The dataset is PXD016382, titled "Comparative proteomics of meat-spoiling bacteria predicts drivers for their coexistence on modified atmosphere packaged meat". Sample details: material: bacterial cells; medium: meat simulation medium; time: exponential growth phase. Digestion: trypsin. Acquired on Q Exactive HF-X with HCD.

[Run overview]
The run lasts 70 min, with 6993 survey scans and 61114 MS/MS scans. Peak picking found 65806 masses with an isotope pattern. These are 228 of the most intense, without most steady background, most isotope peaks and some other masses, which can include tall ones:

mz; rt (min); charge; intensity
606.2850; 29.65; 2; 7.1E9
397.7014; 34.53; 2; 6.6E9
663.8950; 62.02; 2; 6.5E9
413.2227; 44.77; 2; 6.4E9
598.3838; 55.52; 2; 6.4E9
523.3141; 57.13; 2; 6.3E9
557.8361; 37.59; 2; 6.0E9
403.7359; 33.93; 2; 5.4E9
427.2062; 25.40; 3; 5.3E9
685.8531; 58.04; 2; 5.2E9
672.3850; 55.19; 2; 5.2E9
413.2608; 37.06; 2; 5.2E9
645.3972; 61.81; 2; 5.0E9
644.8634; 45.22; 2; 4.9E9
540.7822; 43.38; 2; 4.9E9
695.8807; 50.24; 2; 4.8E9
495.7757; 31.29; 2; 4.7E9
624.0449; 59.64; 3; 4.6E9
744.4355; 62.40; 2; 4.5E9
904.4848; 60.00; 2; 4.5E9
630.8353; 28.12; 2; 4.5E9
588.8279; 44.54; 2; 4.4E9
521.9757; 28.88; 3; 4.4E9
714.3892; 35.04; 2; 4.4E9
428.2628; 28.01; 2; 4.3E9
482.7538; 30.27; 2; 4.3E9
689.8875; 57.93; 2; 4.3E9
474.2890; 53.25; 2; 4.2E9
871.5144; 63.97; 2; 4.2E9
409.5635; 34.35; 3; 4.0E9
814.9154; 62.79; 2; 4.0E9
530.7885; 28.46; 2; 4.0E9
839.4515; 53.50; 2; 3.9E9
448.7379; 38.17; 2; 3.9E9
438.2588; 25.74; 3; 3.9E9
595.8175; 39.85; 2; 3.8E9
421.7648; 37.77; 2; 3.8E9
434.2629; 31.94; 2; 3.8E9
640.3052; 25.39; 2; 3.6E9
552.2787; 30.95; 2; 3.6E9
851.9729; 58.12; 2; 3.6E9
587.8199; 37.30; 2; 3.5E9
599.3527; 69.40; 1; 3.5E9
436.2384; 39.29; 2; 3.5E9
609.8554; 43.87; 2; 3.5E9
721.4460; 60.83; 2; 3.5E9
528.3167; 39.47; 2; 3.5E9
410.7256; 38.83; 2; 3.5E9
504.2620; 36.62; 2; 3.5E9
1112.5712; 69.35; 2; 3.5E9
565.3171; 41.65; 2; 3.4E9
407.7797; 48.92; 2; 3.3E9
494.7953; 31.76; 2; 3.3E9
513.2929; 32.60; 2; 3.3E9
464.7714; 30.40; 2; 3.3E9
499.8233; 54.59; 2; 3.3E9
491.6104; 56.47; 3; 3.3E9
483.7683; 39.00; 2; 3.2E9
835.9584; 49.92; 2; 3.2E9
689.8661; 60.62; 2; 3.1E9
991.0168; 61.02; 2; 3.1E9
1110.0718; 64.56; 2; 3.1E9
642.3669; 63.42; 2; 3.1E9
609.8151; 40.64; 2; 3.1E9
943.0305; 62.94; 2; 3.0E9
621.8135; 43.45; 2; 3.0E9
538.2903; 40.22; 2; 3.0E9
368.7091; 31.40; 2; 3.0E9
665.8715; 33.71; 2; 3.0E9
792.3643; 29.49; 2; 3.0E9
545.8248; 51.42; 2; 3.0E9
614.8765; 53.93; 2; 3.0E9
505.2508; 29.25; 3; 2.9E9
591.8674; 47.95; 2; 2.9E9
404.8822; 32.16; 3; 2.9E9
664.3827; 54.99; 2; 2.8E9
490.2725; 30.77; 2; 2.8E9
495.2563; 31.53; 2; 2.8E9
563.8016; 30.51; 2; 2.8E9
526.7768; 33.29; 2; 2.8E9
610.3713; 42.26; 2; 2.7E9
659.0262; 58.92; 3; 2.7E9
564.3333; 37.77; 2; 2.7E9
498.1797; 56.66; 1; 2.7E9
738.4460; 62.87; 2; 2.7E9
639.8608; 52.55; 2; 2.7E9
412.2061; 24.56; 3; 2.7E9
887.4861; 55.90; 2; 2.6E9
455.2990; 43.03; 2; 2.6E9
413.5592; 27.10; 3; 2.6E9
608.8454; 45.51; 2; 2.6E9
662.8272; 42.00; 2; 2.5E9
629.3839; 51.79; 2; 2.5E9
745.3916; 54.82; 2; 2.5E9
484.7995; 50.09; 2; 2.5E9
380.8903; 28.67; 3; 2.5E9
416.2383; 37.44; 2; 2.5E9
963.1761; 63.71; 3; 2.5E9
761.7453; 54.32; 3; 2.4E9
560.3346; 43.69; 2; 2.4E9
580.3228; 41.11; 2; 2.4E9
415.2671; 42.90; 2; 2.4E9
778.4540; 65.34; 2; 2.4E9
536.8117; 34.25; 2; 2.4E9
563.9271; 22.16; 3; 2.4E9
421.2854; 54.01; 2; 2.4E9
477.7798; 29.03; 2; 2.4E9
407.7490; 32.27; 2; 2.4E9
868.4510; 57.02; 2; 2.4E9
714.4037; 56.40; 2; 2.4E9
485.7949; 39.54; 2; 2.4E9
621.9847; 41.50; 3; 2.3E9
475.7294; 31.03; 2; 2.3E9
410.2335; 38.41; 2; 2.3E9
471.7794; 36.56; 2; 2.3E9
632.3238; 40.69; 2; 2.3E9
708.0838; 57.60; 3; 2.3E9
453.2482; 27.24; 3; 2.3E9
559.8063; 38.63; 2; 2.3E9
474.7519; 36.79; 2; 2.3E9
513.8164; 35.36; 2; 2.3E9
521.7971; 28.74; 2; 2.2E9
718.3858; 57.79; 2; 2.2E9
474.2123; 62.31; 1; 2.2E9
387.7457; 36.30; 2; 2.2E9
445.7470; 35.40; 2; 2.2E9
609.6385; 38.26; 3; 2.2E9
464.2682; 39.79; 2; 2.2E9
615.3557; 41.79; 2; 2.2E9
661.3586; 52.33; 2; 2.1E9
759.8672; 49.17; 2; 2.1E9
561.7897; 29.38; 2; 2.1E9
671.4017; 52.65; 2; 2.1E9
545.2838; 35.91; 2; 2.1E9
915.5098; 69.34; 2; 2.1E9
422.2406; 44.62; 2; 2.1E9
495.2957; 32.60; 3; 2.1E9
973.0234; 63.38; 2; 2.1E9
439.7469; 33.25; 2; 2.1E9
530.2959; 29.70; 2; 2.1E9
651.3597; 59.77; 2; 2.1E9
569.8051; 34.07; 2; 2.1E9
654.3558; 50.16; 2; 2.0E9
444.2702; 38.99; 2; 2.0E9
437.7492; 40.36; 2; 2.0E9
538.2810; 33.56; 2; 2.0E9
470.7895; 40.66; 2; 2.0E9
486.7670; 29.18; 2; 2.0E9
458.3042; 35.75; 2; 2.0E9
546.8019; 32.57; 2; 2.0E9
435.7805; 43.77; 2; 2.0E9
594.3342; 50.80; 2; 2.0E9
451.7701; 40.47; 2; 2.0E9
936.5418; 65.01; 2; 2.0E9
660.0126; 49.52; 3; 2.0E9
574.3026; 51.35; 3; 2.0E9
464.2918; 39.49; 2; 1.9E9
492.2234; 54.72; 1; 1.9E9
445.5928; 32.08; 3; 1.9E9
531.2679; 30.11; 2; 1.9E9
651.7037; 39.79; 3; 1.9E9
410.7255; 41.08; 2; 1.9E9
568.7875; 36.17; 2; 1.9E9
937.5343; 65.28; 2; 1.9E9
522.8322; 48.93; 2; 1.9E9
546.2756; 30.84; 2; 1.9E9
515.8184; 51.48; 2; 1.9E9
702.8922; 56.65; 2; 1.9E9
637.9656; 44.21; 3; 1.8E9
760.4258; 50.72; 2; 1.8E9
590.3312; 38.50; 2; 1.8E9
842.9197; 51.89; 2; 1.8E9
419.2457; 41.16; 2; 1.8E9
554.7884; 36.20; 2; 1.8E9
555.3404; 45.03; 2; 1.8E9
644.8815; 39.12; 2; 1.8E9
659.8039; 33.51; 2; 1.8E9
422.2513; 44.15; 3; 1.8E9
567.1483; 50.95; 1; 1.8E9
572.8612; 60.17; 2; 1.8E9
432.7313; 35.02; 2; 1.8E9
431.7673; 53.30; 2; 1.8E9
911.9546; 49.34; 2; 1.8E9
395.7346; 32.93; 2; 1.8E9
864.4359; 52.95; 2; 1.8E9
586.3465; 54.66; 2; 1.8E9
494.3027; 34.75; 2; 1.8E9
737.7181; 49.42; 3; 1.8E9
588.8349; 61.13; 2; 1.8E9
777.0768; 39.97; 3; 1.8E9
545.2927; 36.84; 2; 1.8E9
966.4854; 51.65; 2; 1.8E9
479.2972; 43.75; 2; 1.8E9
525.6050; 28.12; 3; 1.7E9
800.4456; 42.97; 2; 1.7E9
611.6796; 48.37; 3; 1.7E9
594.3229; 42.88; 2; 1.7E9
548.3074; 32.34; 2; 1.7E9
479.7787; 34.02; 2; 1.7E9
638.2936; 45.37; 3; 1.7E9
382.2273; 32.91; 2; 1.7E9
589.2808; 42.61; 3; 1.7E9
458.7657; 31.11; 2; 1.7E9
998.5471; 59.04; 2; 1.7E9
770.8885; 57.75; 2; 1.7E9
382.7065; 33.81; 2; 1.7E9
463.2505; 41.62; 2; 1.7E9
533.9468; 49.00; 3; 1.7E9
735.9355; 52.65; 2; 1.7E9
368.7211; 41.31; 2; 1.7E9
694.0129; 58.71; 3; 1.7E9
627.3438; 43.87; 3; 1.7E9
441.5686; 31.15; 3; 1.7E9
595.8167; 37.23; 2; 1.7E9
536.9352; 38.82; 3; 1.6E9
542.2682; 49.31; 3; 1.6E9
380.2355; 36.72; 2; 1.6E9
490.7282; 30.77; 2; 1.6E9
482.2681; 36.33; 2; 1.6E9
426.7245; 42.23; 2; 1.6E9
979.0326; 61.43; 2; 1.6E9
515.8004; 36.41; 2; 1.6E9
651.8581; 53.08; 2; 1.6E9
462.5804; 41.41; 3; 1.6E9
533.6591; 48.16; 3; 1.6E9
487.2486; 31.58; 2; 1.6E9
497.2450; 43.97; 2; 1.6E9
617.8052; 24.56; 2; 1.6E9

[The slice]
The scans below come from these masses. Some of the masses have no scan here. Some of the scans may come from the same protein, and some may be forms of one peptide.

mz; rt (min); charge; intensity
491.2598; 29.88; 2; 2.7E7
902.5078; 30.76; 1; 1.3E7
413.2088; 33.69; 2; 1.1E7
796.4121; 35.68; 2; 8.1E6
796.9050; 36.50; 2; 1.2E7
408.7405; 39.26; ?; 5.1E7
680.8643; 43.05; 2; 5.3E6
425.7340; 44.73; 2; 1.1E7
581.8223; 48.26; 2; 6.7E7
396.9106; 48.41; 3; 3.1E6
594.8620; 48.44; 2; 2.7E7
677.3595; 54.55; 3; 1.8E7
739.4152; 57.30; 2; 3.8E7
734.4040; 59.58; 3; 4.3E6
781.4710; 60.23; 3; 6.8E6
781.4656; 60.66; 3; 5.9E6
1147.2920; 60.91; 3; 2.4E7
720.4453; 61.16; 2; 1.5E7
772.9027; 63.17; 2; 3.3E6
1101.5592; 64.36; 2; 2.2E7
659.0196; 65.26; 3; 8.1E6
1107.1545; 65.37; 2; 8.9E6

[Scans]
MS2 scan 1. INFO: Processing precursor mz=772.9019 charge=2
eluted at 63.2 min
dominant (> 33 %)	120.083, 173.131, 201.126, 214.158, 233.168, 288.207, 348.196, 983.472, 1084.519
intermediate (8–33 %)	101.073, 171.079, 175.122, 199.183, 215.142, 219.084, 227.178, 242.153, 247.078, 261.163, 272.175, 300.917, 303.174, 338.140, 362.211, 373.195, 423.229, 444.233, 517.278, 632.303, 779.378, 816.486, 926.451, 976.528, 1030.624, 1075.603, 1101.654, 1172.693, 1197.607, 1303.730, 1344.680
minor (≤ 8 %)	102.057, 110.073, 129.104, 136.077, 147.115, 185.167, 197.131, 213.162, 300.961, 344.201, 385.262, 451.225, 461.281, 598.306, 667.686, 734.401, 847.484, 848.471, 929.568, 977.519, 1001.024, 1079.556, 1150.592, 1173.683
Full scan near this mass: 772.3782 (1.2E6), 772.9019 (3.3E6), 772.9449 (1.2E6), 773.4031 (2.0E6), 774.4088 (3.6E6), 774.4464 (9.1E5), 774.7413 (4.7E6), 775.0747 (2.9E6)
Top hit: SIFITGFFDNDLR, almost certain
Ions assigned:
1084.519: y9
120.083: immonium F
348.196: b3
201.126: b2
983.472: y8
173.131: a2
233.168: internal-IF-CO
288.207: y2
779.378: y6
1197.607: y10
261.163: internal-IF
517.278: y4
1344.680: y11
926.451: y7
175.122: y1
215.142: internal-IT
632.303: y5
362.211: internal-FIT
461.281: b4
197.131: internal-IT-H2O
344.201: internal-FIT-H2O

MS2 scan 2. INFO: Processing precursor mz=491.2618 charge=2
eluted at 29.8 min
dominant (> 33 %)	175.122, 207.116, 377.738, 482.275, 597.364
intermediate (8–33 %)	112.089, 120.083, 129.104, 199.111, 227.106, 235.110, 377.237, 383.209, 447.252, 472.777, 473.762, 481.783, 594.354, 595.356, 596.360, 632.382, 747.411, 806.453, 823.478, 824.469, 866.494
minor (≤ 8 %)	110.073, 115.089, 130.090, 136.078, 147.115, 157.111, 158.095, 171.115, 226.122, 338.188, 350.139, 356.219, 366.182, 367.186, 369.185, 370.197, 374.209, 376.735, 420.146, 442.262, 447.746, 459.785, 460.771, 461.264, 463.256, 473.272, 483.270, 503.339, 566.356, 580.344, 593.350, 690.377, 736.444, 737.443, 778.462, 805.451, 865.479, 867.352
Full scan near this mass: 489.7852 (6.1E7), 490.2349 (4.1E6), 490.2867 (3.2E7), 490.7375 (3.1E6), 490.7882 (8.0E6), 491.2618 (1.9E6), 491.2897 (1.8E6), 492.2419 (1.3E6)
Top hit: SFDESLKR, almost certain
Ions assigned:
175.122: y1
207.116: a2
747.411: y6
120.083: immonium F
112.089: immonium R-NH3
632.382: y5
235.110: b2
503.339: y4
447.746: y7^2+
158.095: y1-NH3
374.209: y6^2+
157.111: y1-H2O
350.139: b3

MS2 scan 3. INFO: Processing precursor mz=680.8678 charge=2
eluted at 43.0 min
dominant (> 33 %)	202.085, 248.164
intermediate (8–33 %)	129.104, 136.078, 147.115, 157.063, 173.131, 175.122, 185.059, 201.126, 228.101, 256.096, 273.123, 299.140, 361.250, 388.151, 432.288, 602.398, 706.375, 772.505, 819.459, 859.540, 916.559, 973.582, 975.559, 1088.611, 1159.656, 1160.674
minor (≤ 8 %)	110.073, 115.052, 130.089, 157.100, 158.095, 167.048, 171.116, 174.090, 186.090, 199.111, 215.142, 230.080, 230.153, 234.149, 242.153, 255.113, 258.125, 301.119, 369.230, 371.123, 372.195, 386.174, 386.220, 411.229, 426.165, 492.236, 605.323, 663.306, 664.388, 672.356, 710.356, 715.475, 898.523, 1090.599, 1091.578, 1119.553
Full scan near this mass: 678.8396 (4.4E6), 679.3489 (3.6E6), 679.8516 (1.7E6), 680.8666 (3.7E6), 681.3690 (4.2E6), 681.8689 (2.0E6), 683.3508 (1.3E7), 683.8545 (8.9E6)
Top hit: SNADGGSGLGLAITK, almost certain
Ions assigned:
202.085: b2
248.164: y2
973.582: y11
1088.611: y12
602.398: y6
273.123: b3
129.104: y1-H2O
432.288: y4
772.505: y8
147.115: y1
916.559: y10
361.250: y3
859.540: y9
1159.656: y13
185.059: b2-NH3
256.096: b3-NH3
388.151: b4
186.090: internal-NA
215.142: internal-IT
174.090: a2
130.089: y1-NH3
115.052: internal-GG
158.095: internal-NA-CO
371.123: b4-NH3
255.113: b3-H2O
715.475: y7
171.116: internal-GL
230.080: internal-DGG
230.153: y2-H2O
672.356: precursor-NH3^2+
301.119: internal-NAD
242.153: internal-GLA

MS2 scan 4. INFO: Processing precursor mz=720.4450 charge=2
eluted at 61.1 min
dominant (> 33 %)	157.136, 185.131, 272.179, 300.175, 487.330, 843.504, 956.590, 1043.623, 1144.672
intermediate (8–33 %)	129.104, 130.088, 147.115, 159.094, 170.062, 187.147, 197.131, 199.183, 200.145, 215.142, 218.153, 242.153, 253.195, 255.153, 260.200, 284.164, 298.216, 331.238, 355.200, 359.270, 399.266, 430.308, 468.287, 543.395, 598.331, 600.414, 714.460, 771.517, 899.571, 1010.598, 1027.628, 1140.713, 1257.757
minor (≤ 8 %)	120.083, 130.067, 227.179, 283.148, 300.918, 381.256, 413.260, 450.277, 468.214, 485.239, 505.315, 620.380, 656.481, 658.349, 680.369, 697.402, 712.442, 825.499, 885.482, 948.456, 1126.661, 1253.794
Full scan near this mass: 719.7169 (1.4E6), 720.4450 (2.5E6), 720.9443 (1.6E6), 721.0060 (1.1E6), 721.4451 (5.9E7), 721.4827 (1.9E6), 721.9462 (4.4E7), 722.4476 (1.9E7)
Top hit: WLIQQDIIVLAK, almost certain
Ions assigned:
272.179: a2
300.175: b2
1140.713: y10
1027.628: y9
430.308: y4
159.094: immonium W
147.115: y1
899.571: y8
331.238: y3
218.153: y2
1010.598: y9-NH3
129.104: y1-H2O
130.088: y1-NH3
543.395: y5
413.260: b3
505.315: y9-H2O^2+
1253.794: y11
656.481: y6
485.239: internal-IQQD

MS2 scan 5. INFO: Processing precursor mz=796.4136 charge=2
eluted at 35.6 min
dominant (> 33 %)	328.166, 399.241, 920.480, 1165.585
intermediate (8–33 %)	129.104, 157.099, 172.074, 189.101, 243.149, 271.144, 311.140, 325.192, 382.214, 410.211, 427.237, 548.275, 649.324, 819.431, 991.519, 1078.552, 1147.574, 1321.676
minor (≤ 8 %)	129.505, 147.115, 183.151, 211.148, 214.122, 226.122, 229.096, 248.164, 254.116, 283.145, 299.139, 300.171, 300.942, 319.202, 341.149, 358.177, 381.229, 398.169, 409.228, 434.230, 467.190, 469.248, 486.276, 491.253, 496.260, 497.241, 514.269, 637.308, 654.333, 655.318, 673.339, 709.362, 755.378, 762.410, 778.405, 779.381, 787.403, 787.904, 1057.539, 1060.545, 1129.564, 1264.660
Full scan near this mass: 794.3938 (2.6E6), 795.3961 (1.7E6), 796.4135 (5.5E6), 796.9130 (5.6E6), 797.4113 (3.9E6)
Top hit: GVNGVSSATGLTGGDATK, almost certain
Ions assigned:
1165.585: y13
328.166: b4
920.480: y10
399.241: a5
271.144: b3
819.431: y9
1078.552: y12
649.324: y7
129.104: a2
991.519: y11
548.275: y6
172.074: internal-NG
157.099: b2
410.211: b5-NH3
311.140: b4-NH3
427.237: b5
1321.676: y15
1147.574: y13-H2O
243.149: a3
762.410: y8
1264.660: y14
319.202: y3
147.115: y1
248.164: y2
787.904: precursor-NH3^2+
491.253: y5
787.403: precursor-H2O^2+
497.241: b6-NH3
358.177: internal-NGVS
214.122: internal-VN
434.230: y4
300.171: a4
1060.545: y12-H2O
409.228: b5-H2O
654.333: b8-H2O
514.269: b6
254.116: b3-NH3
709.362: y16-H2O^2+
655.318: b8-NH3
486.276: a6
496.260: y11^2+
755.378: b9-H2O

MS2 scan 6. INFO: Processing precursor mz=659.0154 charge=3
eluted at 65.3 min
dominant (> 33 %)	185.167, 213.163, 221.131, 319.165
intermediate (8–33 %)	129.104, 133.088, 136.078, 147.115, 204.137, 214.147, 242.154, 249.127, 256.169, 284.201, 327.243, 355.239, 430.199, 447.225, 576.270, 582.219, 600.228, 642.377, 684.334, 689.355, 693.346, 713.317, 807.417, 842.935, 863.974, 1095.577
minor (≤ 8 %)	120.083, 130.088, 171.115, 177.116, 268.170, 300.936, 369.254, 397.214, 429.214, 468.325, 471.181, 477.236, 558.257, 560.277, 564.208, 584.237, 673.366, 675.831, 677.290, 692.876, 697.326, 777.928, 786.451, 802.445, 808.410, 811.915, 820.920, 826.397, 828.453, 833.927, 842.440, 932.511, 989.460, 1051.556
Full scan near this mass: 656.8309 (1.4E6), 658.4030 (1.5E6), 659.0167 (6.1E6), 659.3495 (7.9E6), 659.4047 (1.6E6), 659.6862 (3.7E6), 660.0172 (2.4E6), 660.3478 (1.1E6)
Top hit: no peptide assigned

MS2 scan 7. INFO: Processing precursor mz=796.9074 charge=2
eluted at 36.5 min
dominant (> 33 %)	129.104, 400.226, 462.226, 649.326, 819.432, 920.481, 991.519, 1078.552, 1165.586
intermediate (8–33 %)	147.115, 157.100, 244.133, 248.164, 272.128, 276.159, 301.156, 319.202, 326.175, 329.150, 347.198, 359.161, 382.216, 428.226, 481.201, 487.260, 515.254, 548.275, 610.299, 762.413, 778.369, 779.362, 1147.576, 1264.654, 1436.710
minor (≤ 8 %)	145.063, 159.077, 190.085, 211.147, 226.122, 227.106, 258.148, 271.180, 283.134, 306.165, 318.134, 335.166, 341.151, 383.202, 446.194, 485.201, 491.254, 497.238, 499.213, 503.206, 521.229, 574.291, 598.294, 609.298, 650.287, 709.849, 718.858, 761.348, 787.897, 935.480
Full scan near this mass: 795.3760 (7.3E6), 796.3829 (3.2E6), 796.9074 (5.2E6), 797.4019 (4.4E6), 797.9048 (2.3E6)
Compared with scan 5, this peptide measures about 0.99 Da heavier. Shared peaks include that scan's y7, y8, y9, y10, y11, y12, y13 and y14. Shifted by that mass: scan 5's b3 to 272.128, b4 to 329.150, b6 to 515.254.
Top hit: GVN[Deamidated]GVSSATGLTGGDATK, almost certain
Ions assigned:
1165.586: y13
920.481: y10
129.104: a2
819.432: y9
1078.552: y12
649.326: y7
991.519: y11
329.150: b4
548.275: y6
272.128: b3
157.100: b2
244.133: a3
147.115: y1
1436.710: y16
1264.654: y14
301.156: a4
762.413: y8
319.202: y3
359.161: internal-N[Deamidated]GVS
248.164: y2
487.260: y11-H2O^2+
1147.576: y13-H2O
515.254: b6
709.849: y16-H2O^2+
491.254: y5
787.897: precursor-H2O^2+
497.238: b6-H2O
574.291: y13-H2O^2+
718.858: y16^2+
159.077: internal-SA

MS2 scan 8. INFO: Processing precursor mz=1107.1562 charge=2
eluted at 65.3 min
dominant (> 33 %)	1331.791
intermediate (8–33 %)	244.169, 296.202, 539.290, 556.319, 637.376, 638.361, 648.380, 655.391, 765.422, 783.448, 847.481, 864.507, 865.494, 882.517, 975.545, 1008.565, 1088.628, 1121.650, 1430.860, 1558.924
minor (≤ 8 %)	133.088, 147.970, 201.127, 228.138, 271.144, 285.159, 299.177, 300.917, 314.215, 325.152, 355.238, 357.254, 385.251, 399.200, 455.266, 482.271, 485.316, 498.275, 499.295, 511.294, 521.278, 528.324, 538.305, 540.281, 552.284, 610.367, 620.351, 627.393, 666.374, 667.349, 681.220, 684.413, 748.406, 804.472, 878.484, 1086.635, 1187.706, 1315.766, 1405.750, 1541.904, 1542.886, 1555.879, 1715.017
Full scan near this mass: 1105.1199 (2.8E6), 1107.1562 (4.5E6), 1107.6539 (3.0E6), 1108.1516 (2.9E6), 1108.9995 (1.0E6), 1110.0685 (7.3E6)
Top hit: VTLANGVQVPIIGFGVYQIPK, almost certain
Ions assigned:
1331.791: y12
244.169: y2
1008.565: y9
1558.924: y14
539.290: b6-NH3
1430.860: y13
783.448: b8
882.517: b9
296.202: b3-H2O
638.361: b7-NH3
864.507: b9-H2O
865.494: b9-NH3
1121.650: y10
556.319: b6
648.380: y5
655.391: b7
637.376: b7-H2O
538.305: b6-H2O
804.472: y7
357.254: y3
1541.904: y14-NH3
385.251: b4
271.144: internal-NGV
499.295: b5
627.393: a7
228.138: internal-VQ
485.316: y4
1715.017: y16
201.127: b2
528.324: a6
314.215: b3
482.271: b5-NH3
285.159: internal-GVQ
299.177: internal-LAN

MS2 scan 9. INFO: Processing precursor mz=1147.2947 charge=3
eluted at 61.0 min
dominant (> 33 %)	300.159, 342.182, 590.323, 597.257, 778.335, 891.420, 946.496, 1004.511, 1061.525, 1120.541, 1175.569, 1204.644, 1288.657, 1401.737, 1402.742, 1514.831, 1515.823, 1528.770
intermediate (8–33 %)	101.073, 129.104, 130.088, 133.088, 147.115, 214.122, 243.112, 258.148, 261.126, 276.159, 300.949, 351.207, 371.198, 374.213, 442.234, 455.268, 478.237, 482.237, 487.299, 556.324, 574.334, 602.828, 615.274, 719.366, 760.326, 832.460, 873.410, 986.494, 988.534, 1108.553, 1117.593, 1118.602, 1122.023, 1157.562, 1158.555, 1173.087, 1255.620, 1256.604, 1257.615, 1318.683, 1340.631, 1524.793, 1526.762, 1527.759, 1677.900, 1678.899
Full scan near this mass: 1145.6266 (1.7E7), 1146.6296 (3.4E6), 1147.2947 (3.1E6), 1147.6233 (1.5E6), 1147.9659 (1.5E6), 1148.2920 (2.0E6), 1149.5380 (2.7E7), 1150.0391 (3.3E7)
Top hit: AIDLAAFNEIKPQINQIEINPFQQQTNTIK, about even
Ions assigned:
1204.644: y10
300.159: b3
147.115: y1
101.073: immonium Q
1318.683: y11
832.460: y7
129.104: y1-H2O
130.088: y1-NH3
1118.602: b20^2+
602.828: y10^2+

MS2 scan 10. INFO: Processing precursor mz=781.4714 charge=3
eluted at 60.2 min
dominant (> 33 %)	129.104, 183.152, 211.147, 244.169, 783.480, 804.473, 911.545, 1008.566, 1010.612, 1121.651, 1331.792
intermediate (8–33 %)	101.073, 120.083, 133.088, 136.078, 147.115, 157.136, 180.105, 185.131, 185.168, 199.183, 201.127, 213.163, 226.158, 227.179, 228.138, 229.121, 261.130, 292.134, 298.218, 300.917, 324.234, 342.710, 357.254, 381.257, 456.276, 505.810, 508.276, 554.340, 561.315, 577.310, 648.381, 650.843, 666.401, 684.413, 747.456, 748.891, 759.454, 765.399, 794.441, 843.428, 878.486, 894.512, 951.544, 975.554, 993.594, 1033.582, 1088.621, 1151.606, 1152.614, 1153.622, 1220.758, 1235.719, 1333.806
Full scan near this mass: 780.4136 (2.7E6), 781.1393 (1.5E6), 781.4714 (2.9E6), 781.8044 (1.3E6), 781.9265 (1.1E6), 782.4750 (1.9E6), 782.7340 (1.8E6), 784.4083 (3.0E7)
Top hit: KVTLANGVQVPIIGFGVYQIPK at M+1, almost certain
Ions assigned:
1010.612: b10
1008.566: y9
244.169: y2
211.147: b2-NH3
911.545: b9
1331.792: y12
1121.651: y10
804.473: y7
129.104: y1-H2O
783.480: b8
120.083: immonium F
951.544: y8
666.401: y12^2+
199.183: internal-II-CO
684.413: b7
648.381: y5
1220.758: b12
505.810: b10^2+
101.073: immonium Q
554.340: b11^2+
324.234: internal-PII
157.136: internal-LA-CO
147.115: y1
227.179: internal-II
456.276: b9^2+
201.127: internal-VT
357.254: y3
292.134: internal-YQ
228.138: internal-VQ
185.131: internal-LA
993.594: b10-NH3
136.078: immonium Y
747.456: y6
381.257: internal-PIIG
342.710: b7^2+
226.158: y2-H2O
894.512: b9-NH3

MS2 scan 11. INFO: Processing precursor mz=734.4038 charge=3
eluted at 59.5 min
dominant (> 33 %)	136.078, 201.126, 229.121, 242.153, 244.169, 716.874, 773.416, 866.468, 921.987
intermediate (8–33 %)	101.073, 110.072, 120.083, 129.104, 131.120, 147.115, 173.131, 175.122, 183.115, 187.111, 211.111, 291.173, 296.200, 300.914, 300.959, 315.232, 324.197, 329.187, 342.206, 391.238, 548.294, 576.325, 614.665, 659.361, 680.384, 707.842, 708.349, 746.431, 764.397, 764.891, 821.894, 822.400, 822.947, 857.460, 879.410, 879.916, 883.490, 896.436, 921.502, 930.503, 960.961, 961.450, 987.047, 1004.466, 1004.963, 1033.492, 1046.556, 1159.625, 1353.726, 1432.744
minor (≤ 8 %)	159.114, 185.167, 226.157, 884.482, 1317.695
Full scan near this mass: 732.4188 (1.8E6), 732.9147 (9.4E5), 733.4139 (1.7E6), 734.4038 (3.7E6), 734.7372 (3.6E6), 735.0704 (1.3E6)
Top hit: EVIQSVLDGTIYHGIANFPK, almost certain
Ions assigned:
201.126: a2
229.121: b2
866.468: y16^2+
244.169: y2
773.416: y14^2+
242.153: internal-IQ
921.987: y17-NH3^2+
716.874: y13^2+
136.078: immonium Y
1046.556: y9
659.361: y12^2+
746.431: y7
822.947: y15^2+
883.490: y8
120.083: immonium F
129.104: y1-H2O
211.111: b2-H2O
930.503: y17^2+
324.197: b3-H2O
342.206: b3
857.460: y16-H2O^2+
329.187: internal-IQS
921.502: y17-H2O^2+
987.047: y18^2+
101.073: immonium Q
576.325: y5
1432.744: y13
187.111: internal-SV
391.238: y3
147.115: y1
1159.625: y10
110.072: immonium H
226.157: y2-H2O
884.482: b8
159.114: internal-SV-CO
1317.695: y12

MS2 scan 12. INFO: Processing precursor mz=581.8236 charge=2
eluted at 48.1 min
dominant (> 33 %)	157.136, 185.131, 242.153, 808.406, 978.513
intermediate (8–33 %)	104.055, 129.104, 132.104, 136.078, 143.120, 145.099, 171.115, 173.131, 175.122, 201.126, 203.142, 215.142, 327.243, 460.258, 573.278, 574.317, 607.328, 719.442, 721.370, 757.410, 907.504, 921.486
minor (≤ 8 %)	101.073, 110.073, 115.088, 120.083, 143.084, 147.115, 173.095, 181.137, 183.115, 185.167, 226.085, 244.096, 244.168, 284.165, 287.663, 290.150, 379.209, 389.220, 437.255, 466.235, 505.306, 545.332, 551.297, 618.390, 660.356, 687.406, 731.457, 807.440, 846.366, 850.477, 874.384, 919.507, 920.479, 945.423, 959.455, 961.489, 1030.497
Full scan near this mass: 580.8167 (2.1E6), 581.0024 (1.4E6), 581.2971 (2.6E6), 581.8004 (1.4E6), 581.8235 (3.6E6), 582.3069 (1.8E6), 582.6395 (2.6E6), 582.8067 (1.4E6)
Top hit: AIGISNFAVDR, almost certain
Ions assigned:
157.136: a2
978.513: y9
808.406: y7
242.153: b3
185.131: b2
143.120: internal-IG-CO
175.122: y1
173.131: internal-IS-CO
721.370: y6
460.258: y4
201.126: internal-IS
607.328: y5
171.115: internal-IG
921.486: y8
961.489: y9-NH3
389.220: y3
120.083: immonium F
290.150: y2
183.115: internal-IS-H2O
Probably co-isolated: AAIGMTLTGTVK (2+, m/z 581.84): b2 143.084, y1 147.115, y5 505.306, y6 618.390, y7 719.442, y8 850.477, y9 907.504

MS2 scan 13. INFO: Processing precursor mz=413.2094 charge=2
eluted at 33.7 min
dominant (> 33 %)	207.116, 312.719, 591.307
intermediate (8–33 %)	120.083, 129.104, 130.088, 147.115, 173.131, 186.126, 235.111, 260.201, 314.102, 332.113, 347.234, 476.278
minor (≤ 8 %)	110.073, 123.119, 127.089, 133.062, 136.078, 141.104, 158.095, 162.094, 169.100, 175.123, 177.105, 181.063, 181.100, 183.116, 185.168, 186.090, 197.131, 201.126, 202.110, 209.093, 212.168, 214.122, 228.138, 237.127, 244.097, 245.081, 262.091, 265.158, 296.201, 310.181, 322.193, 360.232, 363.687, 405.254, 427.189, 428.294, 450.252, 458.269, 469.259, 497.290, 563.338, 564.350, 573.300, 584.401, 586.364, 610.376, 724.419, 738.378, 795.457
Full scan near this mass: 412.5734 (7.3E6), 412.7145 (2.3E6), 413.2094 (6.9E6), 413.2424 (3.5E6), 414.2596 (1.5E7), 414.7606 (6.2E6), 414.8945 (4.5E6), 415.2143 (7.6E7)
Against scan 2, this peptide measures about 156.10 Da lighter. Shared peaks include that scan's b2. Shifted by that mass: that scan's y4 to 347.234 (y3 here), y5 to 476.278 (y4 here), y6 to 591.307 (y5 here).
Top hit: SFDESLK, almost certain
Ions assigned:
207.116: a2
591.307: y5
120.083: immonium F
147.115: y1
129.104: y1-H2O
130.088: y1-NH3
332.113: internal-DES
347.234: y3
235.111: b2
476.278: y4
173.131: internal-SL-CO
314.102: internal-DES-H2O
260.201: y2
738.378: y6
245.081: internal-DE
201.126: internal-SL
458.269: y4-H2O
183.116: internal-SL-H2O
573.300: y5-H2O
Probably co-isolated: NVINANLHNVK (3+, m/z 412.57): b2 214.122, y3 360.232, y4 497.290, y5 610.376, y6 724.419, y7 795.457

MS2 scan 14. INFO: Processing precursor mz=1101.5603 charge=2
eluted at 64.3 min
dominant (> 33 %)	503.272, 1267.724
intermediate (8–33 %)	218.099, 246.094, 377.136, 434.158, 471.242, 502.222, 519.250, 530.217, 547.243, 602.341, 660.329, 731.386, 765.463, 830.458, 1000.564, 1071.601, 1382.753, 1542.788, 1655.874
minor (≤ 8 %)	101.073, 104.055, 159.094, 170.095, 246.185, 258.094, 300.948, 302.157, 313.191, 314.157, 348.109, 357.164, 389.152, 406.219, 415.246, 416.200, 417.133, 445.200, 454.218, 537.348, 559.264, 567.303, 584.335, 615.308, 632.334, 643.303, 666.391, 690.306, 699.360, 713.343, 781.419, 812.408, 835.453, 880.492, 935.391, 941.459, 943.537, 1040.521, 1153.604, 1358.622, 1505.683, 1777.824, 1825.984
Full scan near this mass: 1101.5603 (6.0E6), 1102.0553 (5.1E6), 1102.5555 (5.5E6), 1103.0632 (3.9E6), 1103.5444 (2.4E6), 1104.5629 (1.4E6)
Top hit: NMMGLIC[Carbamidomethyl]DPVAGLVEVPC[Carbamidomethyl]VK, almost certain
Ions assigned:
503.272: y4
1267.724: y12
547.243: b5
1542.788: y14
434.158: b4
246.094: b2
1000.564: y9
602.341: y5
530.217: b5-NH3
1071.601: y10
731.386: y6
1382.753: y13
377.136: b3
1655.874: y15
519.250: a5
660.329: b6
830.458: y7
218.099: a2
302.157: internal-MGL
643.303: b6-NH3
258.094: internal-PC[Carbamidomethyl]
417.133: b4-NH3
357.164: internal-VPC[Carbamidomethyl]
632.334: a6
935.391: b8
104.055: immonium M
389.152: internal-IC[Carbamidomethyl]D
406.219: y3
943.537: y8
1825.984: y17
415.246: internal-MGLI
246.185: y2
537.348: internal-PVAGLV
Probably co-isolated: AIQLSNAFTDQEWTFFER (2+, m/z 1102.04): b3 313.191, y5 699.360, y10 1358.622, y11 1505.683

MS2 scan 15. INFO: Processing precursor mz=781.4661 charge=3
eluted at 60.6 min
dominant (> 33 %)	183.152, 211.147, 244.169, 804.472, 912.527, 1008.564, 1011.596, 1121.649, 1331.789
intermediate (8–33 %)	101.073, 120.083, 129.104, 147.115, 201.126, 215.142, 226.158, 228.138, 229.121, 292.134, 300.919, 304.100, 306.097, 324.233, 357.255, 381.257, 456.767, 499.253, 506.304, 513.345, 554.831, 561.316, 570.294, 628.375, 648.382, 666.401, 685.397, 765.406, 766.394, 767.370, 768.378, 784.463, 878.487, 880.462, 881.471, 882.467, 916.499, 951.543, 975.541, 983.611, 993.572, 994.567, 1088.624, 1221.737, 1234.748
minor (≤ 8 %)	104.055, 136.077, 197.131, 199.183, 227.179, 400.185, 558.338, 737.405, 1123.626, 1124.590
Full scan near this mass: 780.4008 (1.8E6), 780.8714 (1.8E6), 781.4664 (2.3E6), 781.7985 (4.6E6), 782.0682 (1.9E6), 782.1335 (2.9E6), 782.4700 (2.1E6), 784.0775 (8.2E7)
Against scan 8, this peptide measures about 129.08 Da heavier. Shared peaks include scan 8's y2, y3, y5, y7, y9, y10 and y12. Moved by the same mass: scan 8's b5 to 628.375 (b6 here), b6 to 685.397 (b7 here), b7 to 784.463 (b8 here), b8 to 912.527 (b9 here), b9 to 1011.596 (b10 here).
Top hit: KVTLAN[Deamidated]GVQVPIIGFGVYQIPK, almost certain
Ions assigned:
1011.596: b10
1008.564: y9
244.169: y2
211.147: b2-NH3
912.527: b9
1121.649: y10
1331.789: y12
804.472: y7
784.463: b8
666.401: y12^2+
120.083: immonium F
1221.737: b12
648.382: y5
129.104: y1-H2O
951.543: y8
554.831: b11^2+
685.397: b7
101.073: immonium Q
147.115: y1
324.233: internal-PII
994.567: b10-NH3
201.126: internal-VT
357.255: y3
456.767: b9^2+
292.134: internal-YQ
993.572: b19^2+
513.345: b5
506.304: b10^2+
381.257: internal-PIIG
226.158: y2-H2O
228.138: internal-VQ
628.375: b6
215.142: internal-TL
227.179: internal-II
400.185: internal-N[Deamidated]GVQ
197.131: internal-VP
199.183: internal-II-CO
136.077: immonium Y

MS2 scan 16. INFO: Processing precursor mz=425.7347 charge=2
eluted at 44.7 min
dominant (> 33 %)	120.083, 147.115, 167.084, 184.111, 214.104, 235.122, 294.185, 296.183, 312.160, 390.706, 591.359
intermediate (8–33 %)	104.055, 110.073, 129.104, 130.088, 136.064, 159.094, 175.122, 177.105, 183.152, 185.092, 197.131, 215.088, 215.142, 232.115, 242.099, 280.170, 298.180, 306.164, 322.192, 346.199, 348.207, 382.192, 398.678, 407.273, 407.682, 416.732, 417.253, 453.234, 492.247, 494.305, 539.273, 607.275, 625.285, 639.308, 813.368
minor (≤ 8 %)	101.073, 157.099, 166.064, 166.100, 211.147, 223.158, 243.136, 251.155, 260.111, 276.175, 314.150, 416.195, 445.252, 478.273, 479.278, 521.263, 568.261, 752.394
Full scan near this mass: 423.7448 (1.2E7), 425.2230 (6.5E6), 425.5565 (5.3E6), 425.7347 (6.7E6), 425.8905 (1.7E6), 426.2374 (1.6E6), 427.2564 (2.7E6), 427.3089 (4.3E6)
Top hit: QMPSIFK, almost certain
Ions assigned:
591.359: y5
296.183: y5^2+
294.185: y2
120.083: immonium F
147.115: y1
129.104: y1-H2O
242.099: b2-H2O
494.305: y4
416.732: precursor-H2O^2+
130.088: y1-NH3
298.180: internal-PSI
232.115: a2
280.170: internal-PSI-H2O
104.055: immonium M
407.273: y3
539.273: b5-H2O
445.252: internal-PSIF
276.175: y2-H2O
101.073: a1
260.111: b2
Probably co-isolated: IPHISTGDMFR (3+, m/z 425.22): y1 175.122, b2 211.147, y2 322.192, b3 348.207, y3 453.234, y4 568.261, y5 625.285, y7 813.368

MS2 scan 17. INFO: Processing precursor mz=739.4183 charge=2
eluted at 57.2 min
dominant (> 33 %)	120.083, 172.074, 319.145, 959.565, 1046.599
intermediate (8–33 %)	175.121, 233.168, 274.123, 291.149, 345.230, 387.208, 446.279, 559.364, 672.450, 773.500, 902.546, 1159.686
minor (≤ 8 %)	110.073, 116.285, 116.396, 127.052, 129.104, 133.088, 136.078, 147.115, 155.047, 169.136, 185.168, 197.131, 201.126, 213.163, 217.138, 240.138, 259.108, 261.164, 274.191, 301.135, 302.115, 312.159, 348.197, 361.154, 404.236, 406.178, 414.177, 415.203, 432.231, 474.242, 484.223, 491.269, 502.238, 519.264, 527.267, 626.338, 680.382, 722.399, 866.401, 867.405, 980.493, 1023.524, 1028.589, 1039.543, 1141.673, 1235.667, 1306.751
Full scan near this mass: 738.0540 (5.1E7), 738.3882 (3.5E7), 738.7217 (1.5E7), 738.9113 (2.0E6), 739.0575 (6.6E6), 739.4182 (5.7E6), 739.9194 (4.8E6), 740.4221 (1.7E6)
Top hit: GNFLSGETILTAVR, almost certain
Ions assigned:
1046.599: y10
319.145: b3
172.074: b2
959.565: y9
120.083: immonium F
1159.686: y11
773.500: y7
559.364: y5
446.279: y4
175.121: y1
233.168: internal-FL-CO
672.450: y6
902.546: y8
291.149: a3
345.230: y3
1028.589: y10-H2O
261.164: internal-FL
155.047: b2-NH3
404.236: a4
432.231: b4
519.264: b5
502.238: b5-NH3
274.191: y2
201.126: internal-LS
348.197: internal-FLS
415.203: b4-NH3
302.115: b3-NH3
491.269: a5
1306.751: y12
301.135: b3-H2O
1141.673: y11-H2O

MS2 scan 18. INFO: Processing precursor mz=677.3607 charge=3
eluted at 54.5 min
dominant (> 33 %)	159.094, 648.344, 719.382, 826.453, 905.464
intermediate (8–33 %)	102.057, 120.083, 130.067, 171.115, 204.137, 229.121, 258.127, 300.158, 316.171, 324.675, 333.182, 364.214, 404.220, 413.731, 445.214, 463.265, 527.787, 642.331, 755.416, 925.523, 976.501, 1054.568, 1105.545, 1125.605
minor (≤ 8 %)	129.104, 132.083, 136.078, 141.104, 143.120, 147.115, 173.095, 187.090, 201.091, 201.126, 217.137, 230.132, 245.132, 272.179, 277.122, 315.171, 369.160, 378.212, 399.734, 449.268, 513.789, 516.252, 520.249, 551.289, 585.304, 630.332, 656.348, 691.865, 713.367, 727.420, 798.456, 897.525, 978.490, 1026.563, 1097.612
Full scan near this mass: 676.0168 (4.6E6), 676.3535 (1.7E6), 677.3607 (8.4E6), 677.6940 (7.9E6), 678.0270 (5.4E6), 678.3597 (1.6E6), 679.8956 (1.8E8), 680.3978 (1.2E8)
Top hit: ALREDGIAVEAWAPFAEGK, almost certain
Ions assigned:
648.344: y6
826.453: b8
159.094: immonium W
719.382: y7
905.464: y8
1125.605: b11
755.416: b7
925.523: b9
1054.568: b10
976.501: y9
445.214: internal-PFAE
404.220: y4
204.137: y2
258.127: internal-AW
102.057: immonium E
1105.545: y10
413.731: b8^2+
229.121: internal-VE
120.083: immonium F
527.787: b10^2+
171.115: internal-GI
463.265: b9^2+
324.675: y6^2+
316.171: internal-APF
642.331: b6
300.158: internal-AVE
333.182: y3
798.456: a8
143.120: internal-GI-CO
585.304: b5
245.132: internal-PF
230.132: internal-AW-CO
897.525: a9
551.289: y5
315.171: y3-H2O
217.137: internal-PF-CO
727.420: a7
656.348: b12^2+
630.332: y6-H2O
201.126: internal-VE-CO
147.115: y1
1097.612: a11
129.104: y1-H2O
691.865: b13^2+
201.091: internal-EA
173.095: internal-EA-CO
378.212: b7^2+

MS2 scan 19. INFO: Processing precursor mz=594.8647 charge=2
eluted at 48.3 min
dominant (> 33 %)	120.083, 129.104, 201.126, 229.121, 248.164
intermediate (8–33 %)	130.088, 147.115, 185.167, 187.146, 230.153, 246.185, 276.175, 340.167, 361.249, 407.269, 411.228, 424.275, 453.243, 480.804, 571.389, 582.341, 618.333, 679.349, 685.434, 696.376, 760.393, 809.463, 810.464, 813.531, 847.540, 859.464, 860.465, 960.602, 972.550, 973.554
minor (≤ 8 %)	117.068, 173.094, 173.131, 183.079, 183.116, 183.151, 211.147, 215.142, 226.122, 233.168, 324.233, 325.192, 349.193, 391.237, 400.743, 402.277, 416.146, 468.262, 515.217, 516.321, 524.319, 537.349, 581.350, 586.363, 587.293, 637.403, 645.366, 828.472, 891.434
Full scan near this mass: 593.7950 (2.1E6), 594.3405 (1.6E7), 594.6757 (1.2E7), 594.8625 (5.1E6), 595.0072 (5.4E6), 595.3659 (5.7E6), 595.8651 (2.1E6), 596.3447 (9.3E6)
Top hit: DIFKNPILTK, almost certain
Ions assigned:
201.126: a2
129.104: y1-H2O
229.121: b2
248.164: y2
120.083: immonium F
147.115: y1
685.434: y6
571.389: y5
480.804: y8^2+
960.602: y8
813.531: y7
276.175: internal-FK
361.249: y3
618.333: b5
810.464: b7-H2O
130.088: y1-NH3
187.146: internal-LT-CO
230.153: y2-H2O
407.269: y7^2+
324.233: internal-PIL
349.193: b6-H2O^2+
537.349: y9^2+
325.192: internal-NPI
828.472: b7
211.147: internal-PI
183.151: internal-PI-CO
215.142: internal-LT

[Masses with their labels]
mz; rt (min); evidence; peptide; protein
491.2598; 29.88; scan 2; SFDESLKR; Aldo/keto reductase (A0A5F0MG25)
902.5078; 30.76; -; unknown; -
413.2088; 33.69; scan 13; SFDESLK; Aldo/keto reductase (A0A5F0MG25)
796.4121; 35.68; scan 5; GVNGVSSATGLTGGDATK; sdaAA
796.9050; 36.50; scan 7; GVN[Deamidated]GVSSATGLTGGDATK; sdaAA
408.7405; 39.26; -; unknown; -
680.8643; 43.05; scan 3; SNADGGSGLGLAITK; Heme sensor protein HssS (A0A7Z8CYC7)
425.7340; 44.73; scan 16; QMPSIFK; sdaAA
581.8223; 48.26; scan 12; AIGISNFAVDR; Aldo/keto reductase (A0A5F0MG25)
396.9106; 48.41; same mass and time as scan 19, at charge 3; DIFKNPILTK; Aldo/keto reductase (A0A5F0MG25)
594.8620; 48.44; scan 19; DIFKNPILTK; Aldo/keto reductase (A0A5F0MG25)
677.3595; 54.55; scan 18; ALREDGIAVEAWAPFAEGK; Aldo/keto reductase (A0A5F0MG25)
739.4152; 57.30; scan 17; GNFLSGETILTAVR; sdaAA
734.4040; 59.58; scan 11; EVIQSVLDGTIYHGIANFPK; Heme sensor protein HssS (A0A7Z8CYC7)
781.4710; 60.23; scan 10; KVTLANGVQVPIIGFGVYQIPK at M+1; Aldo/keto reductase (A0A5F0MG25)
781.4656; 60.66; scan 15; KVTLAN[Deamidated]GVQVPIIGFGVYQIPK; Aldo/keto reductase (A0A5F0MG25)
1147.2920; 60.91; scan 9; AIDLAAFNEIKPQINQIEINPFQQQTNTIK (uncertain); Aldo/keto reductase (A0A5F0MG25), if the peptide is right
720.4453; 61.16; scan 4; WLIQQDIIVLAK; Aldo/keto reductase (A0A5F0MG25)
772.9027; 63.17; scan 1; SIFITGFFDNDLR; Heme sensor protein HssS (A0A7Z8CYC7)
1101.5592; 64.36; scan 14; NMMGLIC[Carbamidomethyl]DPVAGLVEVPC[Carbamidomethyl]VK; sdaAA
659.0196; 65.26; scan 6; unknown; -
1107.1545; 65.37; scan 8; VTLANGVQVPIIGFGVYQIPK; Aldo/keto reductase (A0A5F0MG25)

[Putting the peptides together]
- Scans 1, 3 and 11: 3 peptides of Heme sensor protein HssS (CKN69_07855, A0A7Z8CYC7). These scans cover residues 100-132 and 416-430 of its 458 residues.
- Scans 2, 4, 8, 10, 12, 13, 15, 18 and 19: 8 peptides of Aldo/keto reductase (CKN69_04545, A0A5F0MG25). These scans cover residues 3-24, 87-94, 130-140, 171-189, 191-200 and 216-227 of its 283 residues. Scan 9 may belong here too.
- Scans 5, 7, 14, 16 and 17: 4 peptides of L-serine dehydratase (sdaAA, A0A2R8A0M1). These scans cover residues 55-72, 80-93, 201-220 and 259-265 of its 290 residues.